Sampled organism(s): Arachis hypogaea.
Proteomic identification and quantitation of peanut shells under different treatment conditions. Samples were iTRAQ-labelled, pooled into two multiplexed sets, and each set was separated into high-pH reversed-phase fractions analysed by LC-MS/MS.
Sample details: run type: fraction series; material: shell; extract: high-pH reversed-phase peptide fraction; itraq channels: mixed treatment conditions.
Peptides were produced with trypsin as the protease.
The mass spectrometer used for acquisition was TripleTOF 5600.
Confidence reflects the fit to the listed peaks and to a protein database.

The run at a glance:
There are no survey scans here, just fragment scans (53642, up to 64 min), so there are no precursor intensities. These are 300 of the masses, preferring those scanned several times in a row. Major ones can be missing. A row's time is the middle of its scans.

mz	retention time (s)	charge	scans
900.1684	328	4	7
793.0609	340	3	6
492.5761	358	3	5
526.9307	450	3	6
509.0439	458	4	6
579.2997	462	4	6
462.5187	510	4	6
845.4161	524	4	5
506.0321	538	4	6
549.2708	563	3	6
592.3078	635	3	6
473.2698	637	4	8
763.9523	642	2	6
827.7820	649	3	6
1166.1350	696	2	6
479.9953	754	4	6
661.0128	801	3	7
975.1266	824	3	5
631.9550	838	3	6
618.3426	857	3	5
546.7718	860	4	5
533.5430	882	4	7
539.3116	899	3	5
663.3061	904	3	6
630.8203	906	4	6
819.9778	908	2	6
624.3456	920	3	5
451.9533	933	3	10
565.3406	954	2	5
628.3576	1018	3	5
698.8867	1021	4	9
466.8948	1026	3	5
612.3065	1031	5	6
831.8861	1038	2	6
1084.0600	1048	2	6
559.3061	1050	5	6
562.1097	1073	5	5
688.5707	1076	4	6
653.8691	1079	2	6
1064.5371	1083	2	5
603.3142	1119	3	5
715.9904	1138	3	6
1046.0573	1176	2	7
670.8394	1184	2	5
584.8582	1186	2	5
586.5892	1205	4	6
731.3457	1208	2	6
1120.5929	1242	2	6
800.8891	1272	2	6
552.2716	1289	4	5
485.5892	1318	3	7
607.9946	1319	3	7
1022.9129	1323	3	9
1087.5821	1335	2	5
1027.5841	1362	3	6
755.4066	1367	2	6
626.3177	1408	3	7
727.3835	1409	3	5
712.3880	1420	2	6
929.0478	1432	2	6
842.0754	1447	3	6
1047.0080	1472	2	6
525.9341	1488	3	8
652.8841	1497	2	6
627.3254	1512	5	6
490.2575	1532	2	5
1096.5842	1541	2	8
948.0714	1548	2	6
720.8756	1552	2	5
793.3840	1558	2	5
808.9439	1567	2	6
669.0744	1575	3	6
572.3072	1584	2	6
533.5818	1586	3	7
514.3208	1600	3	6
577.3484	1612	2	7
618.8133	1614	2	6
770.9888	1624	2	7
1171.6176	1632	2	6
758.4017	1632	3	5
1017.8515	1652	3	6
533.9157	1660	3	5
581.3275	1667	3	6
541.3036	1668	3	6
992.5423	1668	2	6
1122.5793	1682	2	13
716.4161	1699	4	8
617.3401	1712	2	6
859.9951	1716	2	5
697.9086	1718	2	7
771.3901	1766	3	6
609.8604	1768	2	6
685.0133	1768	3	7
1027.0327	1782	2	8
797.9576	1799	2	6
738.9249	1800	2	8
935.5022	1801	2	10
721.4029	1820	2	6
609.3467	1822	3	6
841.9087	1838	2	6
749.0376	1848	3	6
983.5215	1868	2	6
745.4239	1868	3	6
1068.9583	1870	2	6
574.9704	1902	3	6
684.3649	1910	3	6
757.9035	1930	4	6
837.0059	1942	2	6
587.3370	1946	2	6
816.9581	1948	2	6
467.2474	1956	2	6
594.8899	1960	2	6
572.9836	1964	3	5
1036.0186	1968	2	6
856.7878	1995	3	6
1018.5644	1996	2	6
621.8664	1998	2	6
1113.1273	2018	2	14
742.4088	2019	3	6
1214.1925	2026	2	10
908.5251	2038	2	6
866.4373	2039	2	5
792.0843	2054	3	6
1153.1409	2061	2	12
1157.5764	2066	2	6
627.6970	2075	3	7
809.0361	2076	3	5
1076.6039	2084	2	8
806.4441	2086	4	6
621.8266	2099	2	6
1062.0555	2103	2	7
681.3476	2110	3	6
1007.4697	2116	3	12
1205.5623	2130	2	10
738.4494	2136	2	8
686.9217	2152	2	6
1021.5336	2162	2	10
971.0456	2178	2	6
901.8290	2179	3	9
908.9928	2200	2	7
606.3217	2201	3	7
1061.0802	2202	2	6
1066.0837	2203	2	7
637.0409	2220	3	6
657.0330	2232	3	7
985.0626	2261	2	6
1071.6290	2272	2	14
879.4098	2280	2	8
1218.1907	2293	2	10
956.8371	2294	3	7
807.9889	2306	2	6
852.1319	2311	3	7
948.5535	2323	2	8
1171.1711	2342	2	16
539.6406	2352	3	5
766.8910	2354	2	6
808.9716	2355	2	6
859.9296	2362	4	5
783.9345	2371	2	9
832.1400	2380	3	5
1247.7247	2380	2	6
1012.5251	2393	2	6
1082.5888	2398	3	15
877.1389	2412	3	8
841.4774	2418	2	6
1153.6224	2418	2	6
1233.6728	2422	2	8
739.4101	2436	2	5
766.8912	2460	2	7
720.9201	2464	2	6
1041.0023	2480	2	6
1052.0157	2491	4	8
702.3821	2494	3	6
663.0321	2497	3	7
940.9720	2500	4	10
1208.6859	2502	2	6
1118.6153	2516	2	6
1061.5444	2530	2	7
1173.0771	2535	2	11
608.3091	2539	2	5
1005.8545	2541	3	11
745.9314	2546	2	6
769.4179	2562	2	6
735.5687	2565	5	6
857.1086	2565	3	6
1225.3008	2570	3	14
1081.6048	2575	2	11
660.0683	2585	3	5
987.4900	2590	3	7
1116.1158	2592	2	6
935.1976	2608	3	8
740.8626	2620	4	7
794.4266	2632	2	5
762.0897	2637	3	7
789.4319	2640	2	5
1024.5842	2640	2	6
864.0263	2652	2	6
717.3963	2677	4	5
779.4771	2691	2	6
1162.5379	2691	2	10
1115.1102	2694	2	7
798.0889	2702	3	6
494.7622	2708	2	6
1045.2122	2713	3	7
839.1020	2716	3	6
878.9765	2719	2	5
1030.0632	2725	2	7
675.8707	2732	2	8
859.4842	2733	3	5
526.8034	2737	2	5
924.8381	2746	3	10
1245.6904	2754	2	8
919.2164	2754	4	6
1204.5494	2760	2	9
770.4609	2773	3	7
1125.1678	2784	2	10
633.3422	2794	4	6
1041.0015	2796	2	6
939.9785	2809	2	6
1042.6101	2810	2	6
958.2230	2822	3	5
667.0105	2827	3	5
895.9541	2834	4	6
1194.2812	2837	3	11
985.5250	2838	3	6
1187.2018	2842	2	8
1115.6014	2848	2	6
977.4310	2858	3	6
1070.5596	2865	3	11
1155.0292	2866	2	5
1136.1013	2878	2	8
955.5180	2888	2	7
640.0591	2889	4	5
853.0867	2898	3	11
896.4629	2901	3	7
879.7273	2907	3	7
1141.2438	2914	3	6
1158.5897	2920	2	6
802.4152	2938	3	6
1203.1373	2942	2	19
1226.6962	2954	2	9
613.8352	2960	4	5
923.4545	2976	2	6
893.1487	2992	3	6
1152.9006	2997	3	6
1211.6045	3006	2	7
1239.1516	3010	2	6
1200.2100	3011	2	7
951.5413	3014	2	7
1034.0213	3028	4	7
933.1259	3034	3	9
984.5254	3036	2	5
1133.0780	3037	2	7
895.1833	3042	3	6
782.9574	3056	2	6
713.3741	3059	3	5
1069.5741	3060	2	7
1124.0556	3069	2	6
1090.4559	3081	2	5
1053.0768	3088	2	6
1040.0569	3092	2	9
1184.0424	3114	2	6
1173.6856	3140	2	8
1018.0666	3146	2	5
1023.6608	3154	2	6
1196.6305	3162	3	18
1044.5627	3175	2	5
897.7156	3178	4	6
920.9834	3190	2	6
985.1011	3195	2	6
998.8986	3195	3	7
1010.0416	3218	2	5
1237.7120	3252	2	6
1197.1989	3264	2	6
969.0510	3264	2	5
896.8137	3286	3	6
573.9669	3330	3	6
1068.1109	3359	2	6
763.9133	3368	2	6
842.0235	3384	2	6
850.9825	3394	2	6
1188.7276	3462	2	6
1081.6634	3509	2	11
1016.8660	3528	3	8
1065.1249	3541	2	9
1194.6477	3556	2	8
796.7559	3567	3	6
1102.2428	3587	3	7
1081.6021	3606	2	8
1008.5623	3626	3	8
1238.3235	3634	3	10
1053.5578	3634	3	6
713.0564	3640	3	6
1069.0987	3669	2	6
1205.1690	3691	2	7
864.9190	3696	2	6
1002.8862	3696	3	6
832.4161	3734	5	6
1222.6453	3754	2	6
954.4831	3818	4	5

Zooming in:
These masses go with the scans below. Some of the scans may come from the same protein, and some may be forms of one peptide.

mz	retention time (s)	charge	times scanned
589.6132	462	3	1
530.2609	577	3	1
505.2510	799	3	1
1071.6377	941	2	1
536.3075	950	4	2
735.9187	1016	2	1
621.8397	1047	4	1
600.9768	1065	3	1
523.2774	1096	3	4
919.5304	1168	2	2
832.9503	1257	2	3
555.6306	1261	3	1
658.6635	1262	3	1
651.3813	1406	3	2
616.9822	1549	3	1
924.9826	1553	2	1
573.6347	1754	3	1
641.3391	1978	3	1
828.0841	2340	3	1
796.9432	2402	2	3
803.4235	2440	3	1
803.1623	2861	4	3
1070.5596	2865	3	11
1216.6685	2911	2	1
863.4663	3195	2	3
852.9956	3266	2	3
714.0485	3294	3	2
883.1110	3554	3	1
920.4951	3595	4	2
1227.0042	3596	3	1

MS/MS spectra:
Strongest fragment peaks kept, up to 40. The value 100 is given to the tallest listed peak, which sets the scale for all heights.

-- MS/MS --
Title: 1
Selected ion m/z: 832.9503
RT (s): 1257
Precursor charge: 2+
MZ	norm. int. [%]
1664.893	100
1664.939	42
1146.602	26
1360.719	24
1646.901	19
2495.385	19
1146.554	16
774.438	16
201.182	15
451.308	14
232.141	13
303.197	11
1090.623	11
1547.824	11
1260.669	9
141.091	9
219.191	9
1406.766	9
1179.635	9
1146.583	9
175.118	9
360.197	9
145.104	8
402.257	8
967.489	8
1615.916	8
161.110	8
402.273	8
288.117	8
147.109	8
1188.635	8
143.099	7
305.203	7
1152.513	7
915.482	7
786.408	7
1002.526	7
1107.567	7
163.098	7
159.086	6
Interpreted peaks: 175.12 (y1), 232.14 (y2), 915.48 (y9), 1002.53 (y10)
Suggested sequence: [+304.2054]-TGSLSLTLSGPDGR
Chance of being right: 90%
From: AT-hook motif nuclear-localized protein (Ahy_A08g037787, A0A445BRY6)

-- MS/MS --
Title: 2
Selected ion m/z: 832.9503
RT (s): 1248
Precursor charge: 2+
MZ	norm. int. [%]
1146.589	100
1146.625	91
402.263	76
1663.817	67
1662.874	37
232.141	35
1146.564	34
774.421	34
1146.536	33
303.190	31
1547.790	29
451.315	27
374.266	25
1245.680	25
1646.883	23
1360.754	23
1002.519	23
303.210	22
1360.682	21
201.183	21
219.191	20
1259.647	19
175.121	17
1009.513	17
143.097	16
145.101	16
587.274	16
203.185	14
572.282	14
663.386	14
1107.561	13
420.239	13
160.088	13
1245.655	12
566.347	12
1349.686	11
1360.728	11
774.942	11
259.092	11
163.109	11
The same precursor as scan 1 and at about the same time. The peaks in common include that scan's y1, y2 and y10.
Interpreted peaks: 175.12 (y1), 232.14 (y2), 1002.52 (y10), 1259.65 (y13), 663.39 (b4)
Suggested sequence: [+304.2054]-TGSLSLTLSGPDGR
Chance of being right: 90%
From: AT-hook motif nuclear-localized protein (Ahy_A08g037787, A0A445BRY6)

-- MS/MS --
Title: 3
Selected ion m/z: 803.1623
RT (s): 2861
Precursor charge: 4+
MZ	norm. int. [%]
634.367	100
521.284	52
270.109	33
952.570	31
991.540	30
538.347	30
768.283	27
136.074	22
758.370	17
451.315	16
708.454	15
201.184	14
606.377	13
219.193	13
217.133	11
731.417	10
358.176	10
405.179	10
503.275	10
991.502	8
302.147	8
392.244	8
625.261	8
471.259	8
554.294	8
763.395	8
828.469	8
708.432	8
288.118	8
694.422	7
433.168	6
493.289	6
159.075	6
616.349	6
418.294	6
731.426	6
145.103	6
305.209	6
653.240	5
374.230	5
Interpreted peaks: 451.32 (y1), 538.35 (y2), 708.45 (y4), 952.57 (y6), 392.24 (b1), 521.28 (b2), 634.37 (b3), 731.43 (b4), 828.47 (b5), 991.54 (b6), 503.28 (b2-H2O), 616.35 (b3-H2O), 493.29 (a2), 606.38 (a3), 159.08 (int(TG)), 270.11 (int(PGD)), 288.12 (int(TGE)), 302.15 (int(PFG)), 358.18 (int(PPY)), 433.17 (int(PGDY)), 471.26 (int(IPPY)), 136.07 (immonium Y), 305.21 (whole tag)
Suggested sequence: [+304.2054]-SEIPPYLTGEVPGDYGYDPFGLSK[+304.2054]
Chance of being right: 90%
From: Chlorophyll a-b binding protein, chloroplastic (Ahy_B05g074170, A0A444YY35)

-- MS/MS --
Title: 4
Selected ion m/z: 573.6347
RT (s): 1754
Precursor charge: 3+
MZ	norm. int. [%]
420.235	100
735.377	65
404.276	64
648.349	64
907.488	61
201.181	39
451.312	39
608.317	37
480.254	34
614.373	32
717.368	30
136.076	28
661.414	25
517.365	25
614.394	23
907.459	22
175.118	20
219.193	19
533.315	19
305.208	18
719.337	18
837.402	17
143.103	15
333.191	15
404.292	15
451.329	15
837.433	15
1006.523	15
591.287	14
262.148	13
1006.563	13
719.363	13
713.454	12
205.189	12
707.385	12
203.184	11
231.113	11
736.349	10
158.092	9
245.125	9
Interpreted peaks: 175.12 (y1), 262.15 (y2), 333.19 (y3), 480.25 (y4), 608.32 (y5), 837.43 (y7), 420.24 (b1), 533.32 (b2), 648.35 (b3), 735.38 (b4), 158.09 (y1-NH3), 245.13 (y2-NH3), 591.29 (y5-NH3), 719.34 (y6-NH3), 717.37 (b4-H2O), 707.39 (a4)
Suggested sequence: [+304.2054]-DIDSFTQQFASR
Chance of being right: 99%
From: NADH dehydrogenase [ubiquinone] iron-sulfur protein 2 (nad7, A0A8F2YV05)

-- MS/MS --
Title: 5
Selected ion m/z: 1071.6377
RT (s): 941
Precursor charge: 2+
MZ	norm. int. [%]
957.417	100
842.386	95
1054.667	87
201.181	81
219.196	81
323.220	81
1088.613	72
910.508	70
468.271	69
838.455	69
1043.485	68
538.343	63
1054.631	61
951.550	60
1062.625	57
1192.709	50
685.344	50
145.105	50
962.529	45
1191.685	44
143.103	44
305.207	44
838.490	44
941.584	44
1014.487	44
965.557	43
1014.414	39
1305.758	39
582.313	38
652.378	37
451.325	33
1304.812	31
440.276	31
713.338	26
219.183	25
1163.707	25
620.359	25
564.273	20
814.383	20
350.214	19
Interpreted peaks: 451.33 (y1), 538.34 (y2), 838.49 (y4), 951.55 (y5), 1088.61 (y6), 941.58 (b6), 1054.67 (b7), 1304.81 (b9), 1062.63 (precursor-H2O++)
Suggested sequence: [+304.2054]-VIHSSLIHLWNSK[+304.2054]
Chance of being right: 98%
From: Agglutinin (Ahy_B09g099017, A0A444XSM6)

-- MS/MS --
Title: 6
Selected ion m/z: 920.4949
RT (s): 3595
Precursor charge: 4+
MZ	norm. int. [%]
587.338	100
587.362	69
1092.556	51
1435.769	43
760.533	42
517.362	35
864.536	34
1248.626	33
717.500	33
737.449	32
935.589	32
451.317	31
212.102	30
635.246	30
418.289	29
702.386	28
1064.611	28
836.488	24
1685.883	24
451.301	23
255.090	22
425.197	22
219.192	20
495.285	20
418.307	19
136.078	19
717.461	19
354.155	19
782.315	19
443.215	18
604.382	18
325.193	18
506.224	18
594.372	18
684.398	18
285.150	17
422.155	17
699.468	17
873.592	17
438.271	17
Interpreted peaks: 587.36 (y5), 702.39 (y6), 1092.56 (y10), 1248.63 (y12), 1685.88 (y17), 418.29 (b1), 517.36 (b2), 864.54 (b5), 935.59 (b6), 1064.61 (b7), 1435.77 (b10), 699.47 (b4-H2O), 212.10 (int(PGG)), 438.27 (int(PGGLI))
Suggested sequence: [+304.2054]-IVSLFAEQNELQFAVPGGLIGVGTTMDPTLTR
Chance of being right: 90%
From: protein-synthesizing GTPase (Ahy_A05g025646, A0A445D960)

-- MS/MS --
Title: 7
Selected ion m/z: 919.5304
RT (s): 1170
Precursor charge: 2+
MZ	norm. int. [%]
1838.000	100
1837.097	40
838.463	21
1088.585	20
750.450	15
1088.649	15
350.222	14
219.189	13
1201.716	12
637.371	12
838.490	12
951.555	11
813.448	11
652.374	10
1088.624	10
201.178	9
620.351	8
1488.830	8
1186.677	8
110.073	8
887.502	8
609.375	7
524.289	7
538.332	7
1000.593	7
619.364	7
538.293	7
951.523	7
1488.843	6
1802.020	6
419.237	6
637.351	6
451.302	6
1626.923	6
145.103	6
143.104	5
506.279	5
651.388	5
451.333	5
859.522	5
Compared with scan 5, this peptide measures about 304.21 Da lighter. The peaks in common include that scan's y5 and y6. Shifted by that mass: scan 5's b6 to 637.37, b7 to 750.45, b9 to 1000.59.
Interpreted peaks: 838.46 (y4), 951.56 (y5), 1088.62 (y6), 1201.72 (y7), 1488.84 (y10), 813.45 (y11++), 350.22 (b3), 524.29 (b5), 637.37 (b6), 750.45 (b7), 887.50 (b8), 1000.59 (b9), 1186.68 (b10), 419.24 (b4-H2O), 506.28 (b5-H2O), 619.36 (b6-H2O), 609.38 (a6), 110.07 (immonium H)
Suggested sequence: VIHSSLIHLWNSK[+304.2054]
Chance of being right: 99%
From: Agglutinin (Ahy_B09g099017, A0A444XSM6)

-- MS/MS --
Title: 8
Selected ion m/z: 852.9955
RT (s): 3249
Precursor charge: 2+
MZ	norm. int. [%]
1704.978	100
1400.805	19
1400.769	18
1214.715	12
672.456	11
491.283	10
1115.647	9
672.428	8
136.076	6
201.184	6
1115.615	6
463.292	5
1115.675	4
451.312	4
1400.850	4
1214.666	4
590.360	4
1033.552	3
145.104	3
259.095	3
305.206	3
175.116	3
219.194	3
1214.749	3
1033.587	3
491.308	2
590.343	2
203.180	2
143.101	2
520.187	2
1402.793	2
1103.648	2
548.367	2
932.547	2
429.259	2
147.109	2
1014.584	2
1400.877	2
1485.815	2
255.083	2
Interpreted peaks: 175.12 (y1), 672.43 (y6), 1014.58 (y9), 1115.65 (y10), 1214.72 (y11), 491.28 (b1), 590.36 (b2), 1033.55 (b6), 1400.77 (b10-NH3), 463.29 (a1), 1704.98 (precursor)
Suggested sequence: [+304.2054]-WVTNLDLLTGLR
Chance of being right: 90%
From: Alpha-1,4 glucan phosphorylase (Ahy_B01g051884, A0A445AN05)

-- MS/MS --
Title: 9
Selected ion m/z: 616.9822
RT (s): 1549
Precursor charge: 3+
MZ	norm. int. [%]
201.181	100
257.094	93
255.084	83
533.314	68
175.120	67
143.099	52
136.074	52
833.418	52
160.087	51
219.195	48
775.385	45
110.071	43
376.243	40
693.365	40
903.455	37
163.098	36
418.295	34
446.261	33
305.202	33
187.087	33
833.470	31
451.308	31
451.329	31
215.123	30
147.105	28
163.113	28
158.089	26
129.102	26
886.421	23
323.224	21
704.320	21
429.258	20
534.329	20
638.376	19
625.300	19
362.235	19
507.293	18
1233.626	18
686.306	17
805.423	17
Interpreted peaks: 175.12 (y1), 446.26 (y4), 775.39 (y7), 903.46 (y8), 418.30 (b1), 533.31 (b2), 833.42 (b5), 158.09 (y1-NH3), 215.12 (y4-NH3++), 886.42 (y8-NH3)
Suggested sequence: [+304.2054]-LDEGNIQEAESALR
Chance of being right: 90%
From: Uncharacterized protein (Ahy_B10g100311, A0A444WW62)

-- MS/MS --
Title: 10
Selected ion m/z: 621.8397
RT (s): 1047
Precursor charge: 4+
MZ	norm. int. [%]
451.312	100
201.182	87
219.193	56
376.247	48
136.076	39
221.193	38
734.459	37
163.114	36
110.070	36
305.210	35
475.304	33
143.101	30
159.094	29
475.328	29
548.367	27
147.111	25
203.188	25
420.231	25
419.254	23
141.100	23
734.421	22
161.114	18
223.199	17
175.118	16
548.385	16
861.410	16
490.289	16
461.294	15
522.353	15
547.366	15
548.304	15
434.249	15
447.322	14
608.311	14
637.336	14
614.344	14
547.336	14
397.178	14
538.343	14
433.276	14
Interpreted peaks: 451.31 (y1), 548.37 (y2), 734.46 (y4), 434.25 (b1), 548.30 (b2), 136.08 (immonium Y), 159.09 (immonium W), 305.21 (whole tag)
Suggested sequence: [+304.2054]-ENLGTIIWPGDSYSVPK[+304.2054]
Chance of being right: 55%
From: Ionotropic glutamate receptor C-terminal domain-containing protein (Ahy_A10g048305, A0A445B4S3), if the peptide is right

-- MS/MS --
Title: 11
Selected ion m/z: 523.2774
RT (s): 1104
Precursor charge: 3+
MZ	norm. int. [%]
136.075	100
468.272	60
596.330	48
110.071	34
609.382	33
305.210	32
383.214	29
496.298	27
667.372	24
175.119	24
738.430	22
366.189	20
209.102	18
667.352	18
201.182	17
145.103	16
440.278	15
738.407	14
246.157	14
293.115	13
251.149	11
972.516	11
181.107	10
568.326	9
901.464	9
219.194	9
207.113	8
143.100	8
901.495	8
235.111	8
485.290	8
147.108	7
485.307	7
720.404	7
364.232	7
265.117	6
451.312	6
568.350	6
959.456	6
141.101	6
Interpreted peaks: 175.12 (y1), 246.16 (y2), 383.21 (y3), 496.30 (y4), 609.38 (y5), 738.43 (y6), 901.50 (y7), 972.52 (y8), 468.27 (b1), 596.33 (b2), 667.37 (b3), 366.19 (y3-NH3), 720.40 (y6-H2O), 440.28 (a1), 568.35 (a2), 181.11 (int(HA-CO)), 209.10 (int(HA)), 251.15 (int(IH)), 265.12 (int(YE-CO)), 293.12 (int(YE)), 364.23 (int(LIH)), 110.07 (immonium H), 136.08 (immonium Y), 305.21 (whole tag)
Suggested sequence: [+304.2054]-YQAYELIHAR
Chance of being right: 99%
From: Chlorophyll a-b binding protein, chloroplastic (Ahy_B05g074170, A0A444YY35)

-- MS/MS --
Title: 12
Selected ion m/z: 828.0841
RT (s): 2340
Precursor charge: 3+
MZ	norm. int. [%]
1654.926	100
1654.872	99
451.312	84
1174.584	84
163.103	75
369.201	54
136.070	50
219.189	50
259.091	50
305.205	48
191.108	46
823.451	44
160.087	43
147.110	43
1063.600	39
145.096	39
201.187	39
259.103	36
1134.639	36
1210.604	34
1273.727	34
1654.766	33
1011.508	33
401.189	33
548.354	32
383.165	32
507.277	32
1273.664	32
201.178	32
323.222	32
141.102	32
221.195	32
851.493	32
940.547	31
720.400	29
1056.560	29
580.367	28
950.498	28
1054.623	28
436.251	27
Interpreted peaks: 451.31 (y1), 580.37 (y2), 823.45 (y4), 720.40 (b4), 1011.51 (b7), 1174.58 (b8), 1273.66 (b9)
Suggested sequence: [+304.2054]-NIGMFSGYVWAENEEK[+304.2054]
Chance of being right: 90%
From: DEK-C domain-containing protein (Ahy_B03g063975, A0A444ZYK0)

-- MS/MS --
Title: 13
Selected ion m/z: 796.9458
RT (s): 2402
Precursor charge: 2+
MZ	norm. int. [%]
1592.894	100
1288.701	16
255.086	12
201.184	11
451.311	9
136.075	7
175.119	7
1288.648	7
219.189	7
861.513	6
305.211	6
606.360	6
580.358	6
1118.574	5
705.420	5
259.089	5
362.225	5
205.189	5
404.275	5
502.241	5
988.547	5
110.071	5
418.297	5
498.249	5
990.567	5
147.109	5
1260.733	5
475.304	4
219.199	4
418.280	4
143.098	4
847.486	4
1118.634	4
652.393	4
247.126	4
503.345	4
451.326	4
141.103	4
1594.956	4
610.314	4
Interpreted peaks: 175.12 (y1), 1118.57 (y10), 606.36 (b3), 705.42 (b4), 861.51 (b6), 990.57 (b7), 1592.89 (precursor), 305.21 (whole tag)
Suggested sequence: [+304.2054]-GLMVGVELVTDR
Chance of being right: 90%
From: alanine--glyoxylate transaminase (Ahy_A03g011931, A0A445DS99)

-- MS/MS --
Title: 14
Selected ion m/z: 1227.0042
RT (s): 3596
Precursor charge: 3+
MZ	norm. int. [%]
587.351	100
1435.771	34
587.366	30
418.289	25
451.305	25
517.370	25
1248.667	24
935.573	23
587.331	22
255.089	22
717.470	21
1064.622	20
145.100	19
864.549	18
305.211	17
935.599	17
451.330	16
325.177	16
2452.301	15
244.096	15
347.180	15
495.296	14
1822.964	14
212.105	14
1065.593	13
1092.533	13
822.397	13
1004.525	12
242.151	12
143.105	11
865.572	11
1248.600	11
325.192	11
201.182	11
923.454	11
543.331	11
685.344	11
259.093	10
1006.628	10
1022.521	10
The same neutral mass as scan 6, at another charge and at about the same time. Recurring here: scan 6's b1, b2, b5, b6, b7, b10, y5 and y10.
Interpreted peaks: 587.35 (y5), 1092.53 (y10), 418.29 (b1), 517.37 (b2), 717.47 (b4), 864.55 (b5), 935.60 (b6), 1064.62 (b7), 1435.77 (b10), 685.34 (y6-NH3), 495.30 (int(PGGLIG)), 305.21 (whole tag)
Suggested sequence: [+304.2054]-IVSLFAEQNELQFAVPGGLIGVGTTMDPTLTR
Chance of being right: 90%
From: protein-synthesizing GTPase (Ahy_A05g025646, A0A445D960)

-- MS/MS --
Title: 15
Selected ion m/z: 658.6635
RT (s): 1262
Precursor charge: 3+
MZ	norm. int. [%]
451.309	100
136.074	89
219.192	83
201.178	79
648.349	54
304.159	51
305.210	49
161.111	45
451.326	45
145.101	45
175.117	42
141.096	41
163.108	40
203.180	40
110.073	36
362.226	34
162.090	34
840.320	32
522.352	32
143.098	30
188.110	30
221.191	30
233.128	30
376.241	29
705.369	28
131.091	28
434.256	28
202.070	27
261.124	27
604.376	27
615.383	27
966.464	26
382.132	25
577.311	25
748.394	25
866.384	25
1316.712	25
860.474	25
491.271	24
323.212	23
Interpreted peaks: 175.12 (y1), 304.16 (y2), 840.32 (y6), 648.35 (b4), 136.07 (immonium Y), 305.21 (whole tag)
Suggested sequence: [+304.2054]-GSQAPYLIYEEDER
Chance of being right: 90%
From: Methyltransferase FkbM domain-containing protein (Ahy_A07g034548, A0A445CC56)

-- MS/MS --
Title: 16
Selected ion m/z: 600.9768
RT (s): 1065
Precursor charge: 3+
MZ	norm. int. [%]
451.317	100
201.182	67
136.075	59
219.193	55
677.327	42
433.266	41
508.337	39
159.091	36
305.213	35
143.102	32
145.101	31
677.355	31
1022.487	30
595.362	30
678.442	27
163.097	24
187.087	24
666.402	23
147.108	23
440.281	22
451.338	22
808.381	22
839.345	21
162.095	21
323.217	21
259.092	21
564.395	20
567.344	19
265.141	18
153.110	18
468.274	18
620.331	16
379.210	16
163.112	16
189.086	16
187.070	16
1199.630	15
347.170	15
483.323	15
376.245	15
Interpreted peaks: 451.32 (y1), 508.34 (y2), 595.36 (y3), 666.40 (y4), 376.25 (b1), 620.33 (b3), 159.09 (immonium W)
Suggested sequence: [+304.2054]-ADEVDNWASGK[+304.2054] selected as M+1
Chance of being right: 55%
Alternative assignments: [+304.2054]-ADEVDN[+0.9840]WASGK[+304.2054] (confidence 40%)
Deamidation and a 13C precursor both add about 1 Da.
From: Uncharacterized protein (Ahy_A03g010635, A0A445DN07)

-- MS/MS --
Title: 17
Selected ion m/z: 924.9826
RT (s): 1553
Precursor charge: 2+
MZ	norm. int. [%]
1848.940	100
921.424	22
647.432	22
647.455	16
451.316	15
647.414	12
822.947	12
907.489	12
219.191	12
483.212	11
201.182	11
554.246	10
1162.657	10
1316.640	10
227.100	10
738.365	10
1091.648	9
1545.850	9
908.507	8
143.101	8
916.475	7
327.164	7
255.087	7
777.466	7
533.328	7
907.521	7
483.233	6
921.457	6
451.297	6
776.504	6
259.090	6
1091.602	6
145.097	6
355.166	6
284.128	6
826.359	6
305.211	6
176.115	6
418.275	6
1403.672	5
Interpreted peaks: 1316.64 (y12), 533.33 (b2), 1403.67 (b10), 916.48 (precursor-NH3++), 305.21 (whole tag)
Suggested sequence: [+304.2054]-LDEGNIQEAESALR
Chance of being right: 60%
From: Uncharacterized protein (Ahy_B10g100311, A0A444WW62), if the peptide is right

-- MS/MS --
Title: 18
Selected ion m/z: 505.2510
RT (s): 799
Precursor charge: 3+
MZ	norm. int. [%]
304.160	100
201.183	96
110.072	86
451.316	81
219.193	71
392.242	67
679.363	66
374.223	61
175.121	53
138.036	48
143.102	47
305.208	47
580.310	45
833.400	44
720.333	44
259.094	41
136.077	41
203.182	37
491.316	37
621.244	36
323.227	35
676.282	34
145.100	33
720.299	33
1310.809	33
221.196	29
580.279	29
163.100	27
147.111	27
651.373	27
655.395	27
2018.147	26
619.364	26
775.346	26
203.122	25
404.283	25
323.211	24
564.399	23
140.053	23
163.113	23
Interpreted peaks: 175.12 (y1), 304.16 (y2), 676.28 (y5), 775.35 (y6), 392.24 (b1), 491.32 (b2)
Suggested sequence: [+304.2054]-SVFTVNEEER
Chance of being right: 99%
From: glutathione transferase (Ahy_A04g019674, A0A444ZNA3)

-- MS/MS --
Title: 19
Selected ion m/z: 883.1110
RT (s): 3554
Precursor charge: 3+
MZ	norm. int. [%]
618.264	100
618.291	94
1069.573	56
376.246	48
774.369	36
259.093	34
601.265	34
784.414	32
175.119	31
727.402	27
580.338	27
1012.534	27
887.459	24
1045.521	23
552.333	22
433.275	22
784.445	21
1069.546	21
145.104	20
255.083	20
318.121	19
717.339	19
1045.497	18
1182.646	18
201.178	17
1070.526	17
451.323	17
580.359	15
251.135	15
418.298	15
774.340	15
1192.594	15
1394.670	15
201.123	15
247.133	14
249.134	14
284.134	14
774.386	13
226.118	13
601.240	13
Interpreted peaks: 175.12 (y1), 618.29 (y4), 717.34 (y5), 774.37 (y6), 887.46 (y7), 1045.52 (y9), 1192.59 (y10), 1394.67 (y12), 376.25 (b1), 433.28 (b2), 580.34 (b3), 727.40 (b4), 784.45 (b5), 1012.53 (b7), 1069.57 (b8), 1182.65 (b9), 318.12 (y2-NH3), 601.27 (y4-NH3)
Suggested sequence: [+304.2054]-AGFFGLDGLASDFGTLGVPWC[+57.0215]R
Chance of being right: 99%
From: DNA-directed RNA polymerase subunit beta (Ahy_A07g037325, A0A445CIE6)

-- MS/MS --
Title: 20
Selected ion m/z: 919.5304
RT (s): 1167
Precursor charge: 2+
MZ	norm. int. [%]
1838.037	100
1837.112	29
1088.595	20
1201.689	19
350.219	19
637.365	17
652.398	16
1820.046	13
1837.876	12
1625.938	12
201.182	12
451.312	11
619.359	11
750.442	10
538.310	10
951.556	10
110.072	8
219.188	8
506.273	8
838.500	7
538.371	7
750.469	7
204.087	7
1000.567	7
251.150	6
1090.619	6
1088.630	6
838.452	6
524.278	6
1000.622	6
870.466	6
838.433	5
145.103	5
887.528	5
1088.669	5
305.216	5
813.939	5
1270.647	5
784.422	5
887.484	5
The same precursor as scan 7 and at about the same time. Recurring here: scan 7's b3, b5, b6, b7, y5, y6 and y7.
Interpreted peaks: 451.31 (y1), 652.40 (y3), 951.56 (y5), 1088.63 (y6), 1201.69 (y7), 1625.94 (y11), 350.22 (b3), 524.28 (b5), 637.37 (b6), 750.44 (b7), 506.27 (b5-H2O), 619.36 (b6-H2O), 110.07 (immonium H)
Suggested sequence: VIHSSLIHLWNSK[+304.2054]
Chance of being right: 99%
From: Agglutinin (Ahy_B09g099017, A0A444XSM6)

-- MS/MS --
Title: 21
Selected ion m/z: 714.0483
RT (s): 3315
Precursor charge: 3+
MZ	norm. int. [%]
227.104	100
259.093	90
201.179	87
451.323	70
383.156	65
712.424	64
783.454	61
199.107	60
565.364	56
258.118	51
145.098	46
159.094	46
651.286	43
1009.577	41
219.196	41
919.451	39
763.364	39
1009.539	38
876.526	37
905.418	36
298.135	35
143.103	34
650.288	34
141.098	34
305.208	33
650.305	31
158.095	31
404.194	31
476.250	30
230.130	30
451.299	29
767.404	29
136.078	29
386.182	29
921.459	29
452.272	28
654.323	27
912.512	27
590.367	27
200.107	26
Interpreted peaks: 451.32 (y1), 565.36 (y2), 712.42 (y3), 783.45 (y4), 912.51 (y5), 1009.58 (y6), 905.42 (b9), 230.13 (a2), 159.09 (immonium W)
Suggested sequence: WAMLGAAGFIIPEAFNK[+304.2054]
Chance of being right: 90%
From: Chlorophyll a-b binding protein, chloroplastic (Ahy_B05g074170, A0A444YY35)

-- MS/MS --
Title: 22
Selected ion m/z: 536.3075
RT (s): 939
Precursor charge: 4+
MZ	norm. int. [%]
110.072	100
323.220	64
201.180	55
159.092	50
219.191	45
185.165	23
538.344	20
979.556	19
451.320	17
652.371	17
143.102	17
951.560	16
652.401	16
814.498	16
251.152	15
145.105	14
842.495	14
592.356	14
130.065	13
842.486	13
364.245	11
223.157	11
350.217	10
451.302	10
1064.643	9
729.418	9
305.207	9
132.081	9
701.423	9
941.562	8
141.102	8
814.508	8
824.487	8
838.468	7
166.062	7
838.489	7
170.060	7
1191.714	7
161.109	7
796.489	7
The same neutral mass as scan 5, at another charge and at about the same time. The peaks in common include scan 5's y1, y2 and y5.
Interpreted peaks: 451.32 (y1), 538.34 (y2), 652.40 (y3), 838.47 (y4), 951.56 (y5), 701.42 (y9++), 941.56 (b6), 1191.71 (b8), 592.36 (y7-H2O++), 110.07 (immonium H), 159.09 (immonium W)
Suggested sequence: [+304.2054]-VIHSSLIHLWNSK[+304.2054]
Chance of being right: 99%
From: Agglutinin (Ahy_B09g099017, A0A444XSM6)

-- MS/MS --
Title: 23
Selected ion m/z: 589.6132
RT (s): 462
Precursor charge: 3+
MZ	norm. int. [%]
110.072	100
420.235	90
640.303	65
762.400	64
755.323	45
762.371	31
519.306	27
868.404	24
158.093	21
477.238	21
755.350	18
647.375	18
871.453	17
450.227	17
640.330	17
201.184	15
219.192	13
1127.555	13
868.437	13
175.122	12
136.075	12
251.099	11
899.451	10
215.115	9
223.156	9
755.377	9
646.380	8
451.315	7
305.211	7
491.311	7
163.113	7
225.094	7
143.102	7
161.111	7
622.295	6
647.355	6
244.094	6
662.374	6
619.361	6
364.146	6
Interpreted peaks: 175.12 (y1), 477.24 (y5), 640.30 (y6), 755.32 (y7), 868.40 (y8), 420.24 (b1), 519.31 (b2), 647.38 (b3), 762.40 (b4), 899.45 (b5), 450.23 (b5++), 1127.56 (b7), 158.09 (y1-NH3), 215.12 (y2-NH3), 622.30 (y6-H2O), 491.31 (a2), 619.36 (a3), 871.45 (a5), 110.07 (immonium H), 136.08 (immonium Y), 305.21 (whole tag)
Suggested sequence: [+304.2054]-DVQDHIDYGTSGR
Chance of being right: 99%
From: alanine--glyoxylate transaminase (Ahy_A03g011931, A0A445DS99)

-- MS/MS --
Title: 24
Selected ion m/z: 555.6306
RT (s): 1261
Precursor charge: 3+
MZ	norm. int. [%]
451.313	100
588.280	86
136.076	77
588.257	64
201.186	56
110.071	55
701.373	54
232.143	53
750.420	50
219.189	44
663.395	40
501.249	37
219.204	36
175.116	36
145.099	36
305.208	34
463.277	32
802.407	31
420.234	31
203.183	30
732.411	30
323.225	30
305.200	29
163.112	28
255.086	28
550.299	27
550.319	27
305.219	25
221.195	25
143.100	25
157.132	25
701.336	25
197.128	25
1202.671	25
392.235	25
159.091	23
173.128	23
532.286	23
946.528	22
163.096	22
Same neutral mass as scan 2, at another charge and at about the same time. The peaks in common include scan 2's b4, y1 and y2.
Interpreted peaks: 175.12 (y1), 232.14 (y2), 501.25 (y5), 588.28 (y6), 802.41 (y8), 463.28 (b2), 550.32 (b3), 663.40 (b4), 750.42 (b5), 732.41 (b5-H2O)
Suggested sequence: [+304.2054]-TGSLSLTLSGPDGR
Chance of being right: 99%
From: AT-hook motif nuclear-localized protein (Ahy_A08g037787, A0A445BRY6)

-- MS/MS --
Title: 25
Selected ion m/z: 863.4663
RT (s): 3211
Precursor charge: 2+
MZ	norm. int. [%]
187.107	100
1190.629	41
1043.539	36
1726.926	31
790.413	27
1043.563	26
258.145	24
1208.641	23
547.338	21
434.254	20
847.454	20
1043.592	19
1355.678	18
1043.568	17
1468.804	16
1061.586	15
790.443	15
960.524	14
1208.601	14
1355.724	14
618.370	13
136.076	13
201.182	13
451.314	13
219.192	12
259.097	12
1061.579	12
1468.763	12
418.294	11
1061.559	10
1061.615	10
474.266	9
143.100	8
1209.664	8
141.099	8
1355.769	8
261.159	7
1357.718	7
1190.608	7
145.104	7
Interpreted peaks: 187.11 (y2), 258.15 (y3), 434.25 (b1), 547.34 (b2), 618.37 (b3), 790.41 (b5), 847.45 (b6), 960.52 (b7), 1061.58 (b8), 1208.64 (b9), 1355.72 (b10), 1468.80 (b11), 1043.57 (b8-H2O), 1190.63 (b9-H2O), 261.16 (int(FI))
Suggested sequence: [+304.2054]-EIAGDGLTFFIAPA
Chance of being right: 99%
From: Agglutinin (Ahy_B09g099017, A0A444XSM6)

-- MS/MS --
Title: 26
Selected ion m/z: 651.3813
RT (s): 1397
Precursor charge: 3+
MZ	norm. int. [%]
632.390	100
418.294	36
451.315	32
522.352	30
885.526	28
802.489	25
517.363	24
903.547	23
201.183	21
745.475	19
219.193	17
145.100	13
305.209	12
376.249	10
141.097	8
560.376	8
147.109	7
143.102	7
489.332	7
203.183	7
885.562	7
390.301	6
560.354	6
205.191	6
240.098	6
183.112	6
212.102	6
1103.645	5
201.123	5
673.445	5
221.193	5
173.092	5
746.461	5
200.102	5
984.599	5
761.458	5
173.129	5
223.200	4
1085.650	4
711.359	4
Interpreted peaks: 451.32 (y1), 522.35 (y2), 418.29 (b1), 517.36 (b2), 632.39 (b3), 745.48 (b4), 802.49 (b5), 903.55 (b6), 1103.65 (b8), 885.53 (b6-H2O), 984.60 (b7-H2O), 1085.65 (b8-H2O), 390.30 (a1), 173.09 (int(TA)), 173.13 (int(TV-CO)), 183.11 (int(TV-H2O)), 200.10 (int(AQ)), 201.12 (int(TV)), 305.21 (whole tag)
Suggested sequence: [+304.2054]-LVDIGTVTAQQAK[+304.2054]
Chance of being right: 99%
From: NADH dehydrogenase [ubiquinone] iron-sulfur protein 2 (nad7, A0A8F2YV05)

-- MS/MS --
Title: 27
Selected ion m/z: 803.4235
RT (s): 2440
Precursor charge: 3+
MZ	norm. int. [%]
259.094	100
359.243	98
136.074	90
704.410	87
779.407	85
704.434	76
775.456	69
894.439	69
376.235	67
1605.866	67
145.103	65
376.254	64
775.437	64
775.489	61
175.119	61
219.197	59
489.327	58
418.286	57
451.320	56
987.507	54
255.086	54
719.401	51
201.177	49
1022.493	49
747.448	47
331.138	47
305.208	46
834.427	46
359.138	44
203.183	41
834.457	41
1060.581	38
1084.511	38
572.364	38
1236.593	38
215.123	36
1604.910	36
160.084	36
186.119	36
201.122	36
Interpreted peaks: 175.12 (y1), 359.24 (y3), 779.41 (y7), 894.44 (y8), 1022.49 (y9), 376.25 (b1), 489.33 (b2), 704.43 (b4), 775.46 (b5), 1060.58 (b8), 572.36 (b3-H2O), 136.07 (immonium Y)
Suggested sequence: [+304.2054]-ALTNAIGN[+0.9840]LNVQDAYADALR
Chance of being right: 70%
Alternative assignments: [+304.2054]-ALTNAIGNLN[+0.9840]VQDAYADALR (confidence 25%)
These differ only in where the modification sits.
From: Alpha-1,4 glucan phosphorylase (Ahy_B01g051884, A0A445AN05)

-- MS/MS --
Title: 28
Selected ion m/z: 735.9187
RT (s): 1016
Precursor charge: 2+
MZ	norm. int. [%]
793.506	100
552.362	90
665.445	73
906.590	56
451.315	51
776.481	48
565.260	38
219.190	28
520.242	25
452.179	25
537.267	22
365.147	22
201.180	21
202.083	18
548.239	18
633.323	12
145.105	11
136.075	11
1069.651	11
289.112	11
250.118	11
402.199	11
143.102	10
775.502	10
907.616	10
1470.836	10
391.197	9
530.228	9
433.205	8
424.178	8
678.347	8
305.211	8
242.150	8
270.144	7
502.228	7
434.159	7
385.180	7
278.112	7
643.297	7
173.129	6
Interpreted peaks: 451.32 (y1), 552.36 (y2), 665.45 (y3), 793.51 (y4), 906.59 (y5), 1069.65 (y6), 402.20 (b4), 565.26 (b5), 678.35 (b6), 775.50 (y4-H2O), 776.48 (y4-NH3), 270.14 (b3-H2O), 548.24 (b5-NH3), 173.13 (a2), 537.27 (a5), 1470.84 (precursor), 202.08 (int(SN)), 242.15 (int(IQ)), 250.12 (int(NY-CO)), 278.11 (int(NY)), 289.11 (int(SSN)), 365.15 (int(SNY)), 391.20 (int(NYI)), 452.18 (int(SSNY)), 136.08 (immonium Y), 305.21 (whole tag)
Suggested sequence: LSSNYIQLTK[+304.2054]
Chance of being right: 99%
From: Agglutinin (Ahy_B09g099017, A0A444XSM6)

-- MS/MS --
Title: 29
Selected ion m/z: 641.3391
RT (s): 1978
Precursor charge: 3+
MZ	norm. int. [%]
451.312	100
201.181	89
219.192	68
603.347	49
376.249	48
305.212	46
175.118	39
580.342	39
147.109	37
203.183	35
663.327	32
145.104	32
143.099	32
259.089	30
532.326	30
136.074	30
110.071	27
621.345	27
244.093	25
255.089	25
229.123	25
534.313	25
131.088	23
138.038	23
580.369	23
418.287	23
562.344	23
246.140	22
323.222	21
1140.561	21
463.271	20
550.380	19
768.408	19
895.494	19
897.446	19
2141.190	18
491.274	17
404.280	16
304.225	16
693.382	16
Interpreted peaks: nothing assigned
Suggested sequence: no confident match

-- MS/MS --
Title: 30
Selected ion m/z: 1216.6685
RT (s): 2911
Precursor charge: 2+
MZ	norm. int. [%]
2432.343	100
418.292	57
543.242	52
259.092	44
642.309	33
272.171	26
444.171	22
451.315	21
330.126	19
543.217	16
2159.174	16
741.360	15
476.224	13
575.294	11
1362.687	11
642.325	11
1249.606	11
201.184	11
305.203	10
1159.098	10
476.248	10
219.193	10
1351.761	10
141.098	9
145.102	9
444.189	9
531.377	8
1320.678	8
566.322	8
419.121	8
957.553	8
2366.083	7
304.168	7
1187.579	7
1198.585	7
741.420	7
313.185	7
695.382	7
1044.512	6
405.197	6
Interpreted peaks: 451.32 (y1), 695.38 (y3), 1249.61 (y7), 1362.69 (y8), 418.29 (b1), 957.55 (b6)
Suggested sequence: [+304.2054]-LPSIQNIIYFEDEDK[+304.2054]
Chance of being right: 90%
From: AMP-dependent synthetase/ligase domain-containing protein (Ahy_A09g045562, A0A445BMM9)

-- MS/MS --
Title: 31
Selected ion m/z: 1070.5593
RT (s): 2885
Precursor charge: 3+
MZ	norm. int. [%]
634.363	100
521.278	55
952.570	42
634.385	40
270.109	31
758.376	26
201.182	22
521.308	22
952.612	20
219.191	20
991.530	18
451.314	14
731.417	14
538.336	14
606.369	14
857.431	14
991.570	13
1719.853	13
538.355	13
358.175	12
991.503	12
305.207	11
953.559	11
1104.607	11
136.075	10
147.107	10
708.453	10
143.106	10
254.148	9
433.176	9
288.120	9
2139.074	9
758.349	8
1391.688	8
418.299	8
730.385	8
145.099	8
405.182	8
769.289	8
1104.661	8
Same neutral mass as scan 3, at another charge and at about the same time. Shared peaks include scan 3's b2, b3, b4, b6, y1, y2, y4 and y6.
Interpreted peaks: 451.31 (y1), 538.36 (y2), 708.45 (y4), 952.57 (y6), 1719.85 (y13), 521.28 (b2), 634.36 (b3), 731.42 (b4), 991.53 (b6), 1104.61 (b7), 606.37 (a3), 254.15 (int(VPG)), 358.18 (int(PPY)), 136.08 (immonium Y), 305.21 (whole tag)
Suggested sequence: [+304.2054]-SEIPPYLTGEVPGDYGYDPFGLSK[+304.2054]
Chance of being right: 90%
From: Chlorophyll a-b binding protein, chloroplastic (Ahy_B05g074170, A0A444YY35)

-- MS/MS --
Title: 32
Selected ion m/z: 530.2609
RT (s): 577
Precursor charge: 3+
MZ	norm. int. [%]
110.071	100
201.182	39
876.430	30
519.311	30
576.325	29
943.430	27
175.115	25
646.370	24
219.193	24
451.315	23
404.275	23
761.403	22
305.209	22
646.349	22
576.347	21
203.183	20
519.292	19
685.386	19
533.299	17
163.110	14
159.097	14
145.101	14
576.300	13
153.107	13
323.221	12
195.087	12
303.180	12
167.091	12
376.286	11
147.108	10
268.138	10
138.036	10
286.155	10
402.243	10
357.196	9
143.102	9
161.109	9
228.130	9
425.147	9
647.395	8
Interpreted peaks: 303.18 (y2), 402.24 (y3), 646.37 (y5), 761.40 (y6), 876.43 (y7), 404.28 (b1), 519.31 (b2), 576.33 (b3), 357.20 (b4++), 943.43 (b6), 286.16 (y2-NH3), 376.29 (a1), 167.09 (int(GH-CO)), 195.09 (int(GH)), 110.07 (immonium H), 305.21 (whole tag)
Suggested sequence: [+304.2054]-VDGHDDLMVQR
Chance of being right: 99%
From: Rubisco accumulation factor 1 C-terminal domain-containing protein (Ahy_A02g006635, A0A445EAZ5)

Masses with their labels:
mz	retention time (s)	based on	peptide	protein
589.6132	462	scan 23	[+304.2054]-DVQDHIDYGTSGR	alanine--glyoxylate transaminase (A0A445DS99)
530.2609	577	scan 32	[+304.2054]-VDGHDDLMVQR	Rubisco accumulation factor 1 C-terminal domain-containing protein (A0A445EAZ5)
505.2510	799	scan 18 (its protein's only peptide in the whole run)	[+304.2054]-SVFTVNEEER	glutathione transferase (A0A444ZNA3) (rests on one peptide)
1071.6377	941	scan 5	[+304.2054]-VIHSSLIHLWNSK[+304.2054]	Agglutinin (A0A444XSM6)
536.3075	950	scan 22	[+304.2054]-VIHSSLIHLWNSK[+304.2054]	Agglutinin (A0A444XSM6)
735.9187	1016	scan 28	LSSNYIQLTK[+304.2054]	Agglutinin (A0A444XSM6)
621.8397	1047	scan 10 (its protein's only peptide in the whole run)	[+304.2054]-ENLGTIIWPGDSYSVPK[+304.2054] (uncertain)	Ionotropic glutamate receptor C-terminal domain-containing protein (A0A445B4S3), if the peptide is right (rests on one peptide)
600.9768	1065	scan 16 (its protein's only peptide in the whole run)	[+304.2054]-ADEVDNWASGK[+304.2054] selected as M+1 (uncertain)	Uncharacterized protein (A0A445DN07) (rests on one peptide)
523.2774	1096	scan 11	[+304.2054]-YQAYELIHAR	Chlorophyll a-b binding protein, chloroplastic (A0A444YY35)
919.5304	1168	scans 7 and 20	VIHSSLIHLWNSK[+304.2054]	Agglutinin (A0A444XSM6)
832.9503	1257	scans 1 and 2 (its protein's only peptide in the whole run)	[+304.2054]-TGSLSLTLSGPDGR	AT-hook motif nuclear-localized protein (A0A445BRY6) (rests on one peptide)
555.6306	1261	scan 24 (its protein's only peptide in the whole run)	[+304.2054]-TGSLSLTLSGPDGR	AT-hook motif nuclear-localized protein (A0A445BRY6) (rests on one peptide)
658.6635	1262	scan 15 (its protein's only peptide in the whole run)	[+304.2054]-GSQAPYLIYEEDER	Methyltransferase FkbM domain-containing protein (A0A445CC56) (rests on one peptide)
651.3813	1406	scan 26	[+304.2054]-LVDIGTVTAQQAK[+304.2054]	nad7
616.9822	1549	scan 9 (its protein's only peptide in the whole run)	[+304.2054]-LDEGNIQEAESALR	Uncharacterized protein (A0A444WW62) (rests on one peptide)
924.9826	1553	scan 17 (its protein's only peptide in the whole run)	[+304.2054]-LDEGNIQEAESALR (uncertain)	Uncharacterized protein (A0A444WW62), if the peptide is right (rests on one peptide)
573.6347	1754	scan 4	[+304.2054]-DIDSFTQQFASR	nad7
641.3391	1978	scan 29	unknown	-
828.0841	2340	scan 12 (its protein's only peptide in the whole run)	[+304.2054]-NIGMFSGYVWAENEEK[+304.2054]	DEK-C domain-containing protein (A0A444ZYK0) (rests on one peptide)
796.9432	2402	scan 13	[+304.2054]-GLMVGVELVTDR	alanine--glyoxylate transaminase (A0A445DS99)
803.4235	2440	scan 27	[+304.2054]-ALTNAIGN[+0.9840]LNVQDAYADALR (site uncertain)	Alpha-1,4 glucan phosphorylase (A0A445AN05)
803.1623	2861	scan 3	[+304.2054]-SEIPPYLTGEVPGDYGYDPFGLSK[+304.2054]	Chlorophyll a-b binding protein, chloroplastic (A0A444YY35)
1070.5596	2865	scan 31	[+304.2054]-SEIPPYLTGEVPGDYGYDPFGLSK[+304.2054]	Chlorophyll a-b binding protein, chloroplastic (A0A444YY35)
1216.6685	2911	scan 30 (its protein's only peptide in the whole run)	[+304.2054]-LPSIQNIIYFEDEDK[+304.2054]	AMP-dependent synthetase/ligase domain-containing protein (A0A445BMM9) (rests on one peptide)
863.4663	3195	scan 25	[+304.2054]-EIAGDGLTFFIAPA	Agglutinin (A0A444XSM6)
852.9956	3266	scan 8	[+304.2054]-WVTNLDLLTGLR	Alpha-1,4 glucan phosphorylase (A0A445AN05)
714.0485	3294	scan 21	WAMLGAAGFIIPEAFNK[+304.2054]	Chlorophyll a-b binding protein, chloroplastic (A0A444YY35)
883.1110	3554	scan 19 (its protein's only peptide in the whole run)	[+304.2054]-AGFFGLDGLASDFGTLGVPWC[+57.0215]R	DNA-directed RNA polymerase subunit beta (A0A445CIE6) (rests on one peptide)
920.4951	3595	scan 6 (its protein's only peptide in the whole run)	[+304.2054]-IVSLFAEQNELQFAVPGGLIGVGTTMDPTLTR	protein-synthesizing GTPase (A0A445D960) (rests on one peptide)
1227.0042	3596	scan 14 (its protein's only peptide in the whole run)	[+304.2054]-IVSLFAEQNELQFAVPGGLIGVGTTMDPTLTR	protein-synthesizing GTPase (A0A445D960) (rests on one peptide)

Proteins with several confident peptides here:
- Scans 3, 11, 21 and 31: 3 peptides of Chlorophyll a-b binding protein, chloroplastic (Ahy_B05g074170, A0A444YY35). These scans cover residues 120-143 and 151-177 of its 321 residues.
- Scans 4 and 26: 2 peptides of NADH dehydrogenase [ubiquinone] iron-sulfur protein 2 (nad7, A0A8F2YV05). These scans cover residues 174-185 and 203-215 of its 394 residues.
- Scans 5, 7, 20, 22, 25 and 28: 3 peptides of Agglutinin (Ahy_B09g099017, A0A444XSM6). These scans cover residues 53-62, 78-90 and 113-126 of its 302 residues.
- Scans 8 and 27: 2 peptides of Alpha-1,4 glucan phosphorylase (Ahy_B01g051884, A0A445AN05). These scans cover residues 106-125 and 524-535 of its 850 residues.
- Scans 13 and 23: 2 peptides of alanine--glyoxylate transaminase (Ahy_A03g011931, A0A445DS99). These scans cover residues 240-252 and 406-417 of its 478 residues.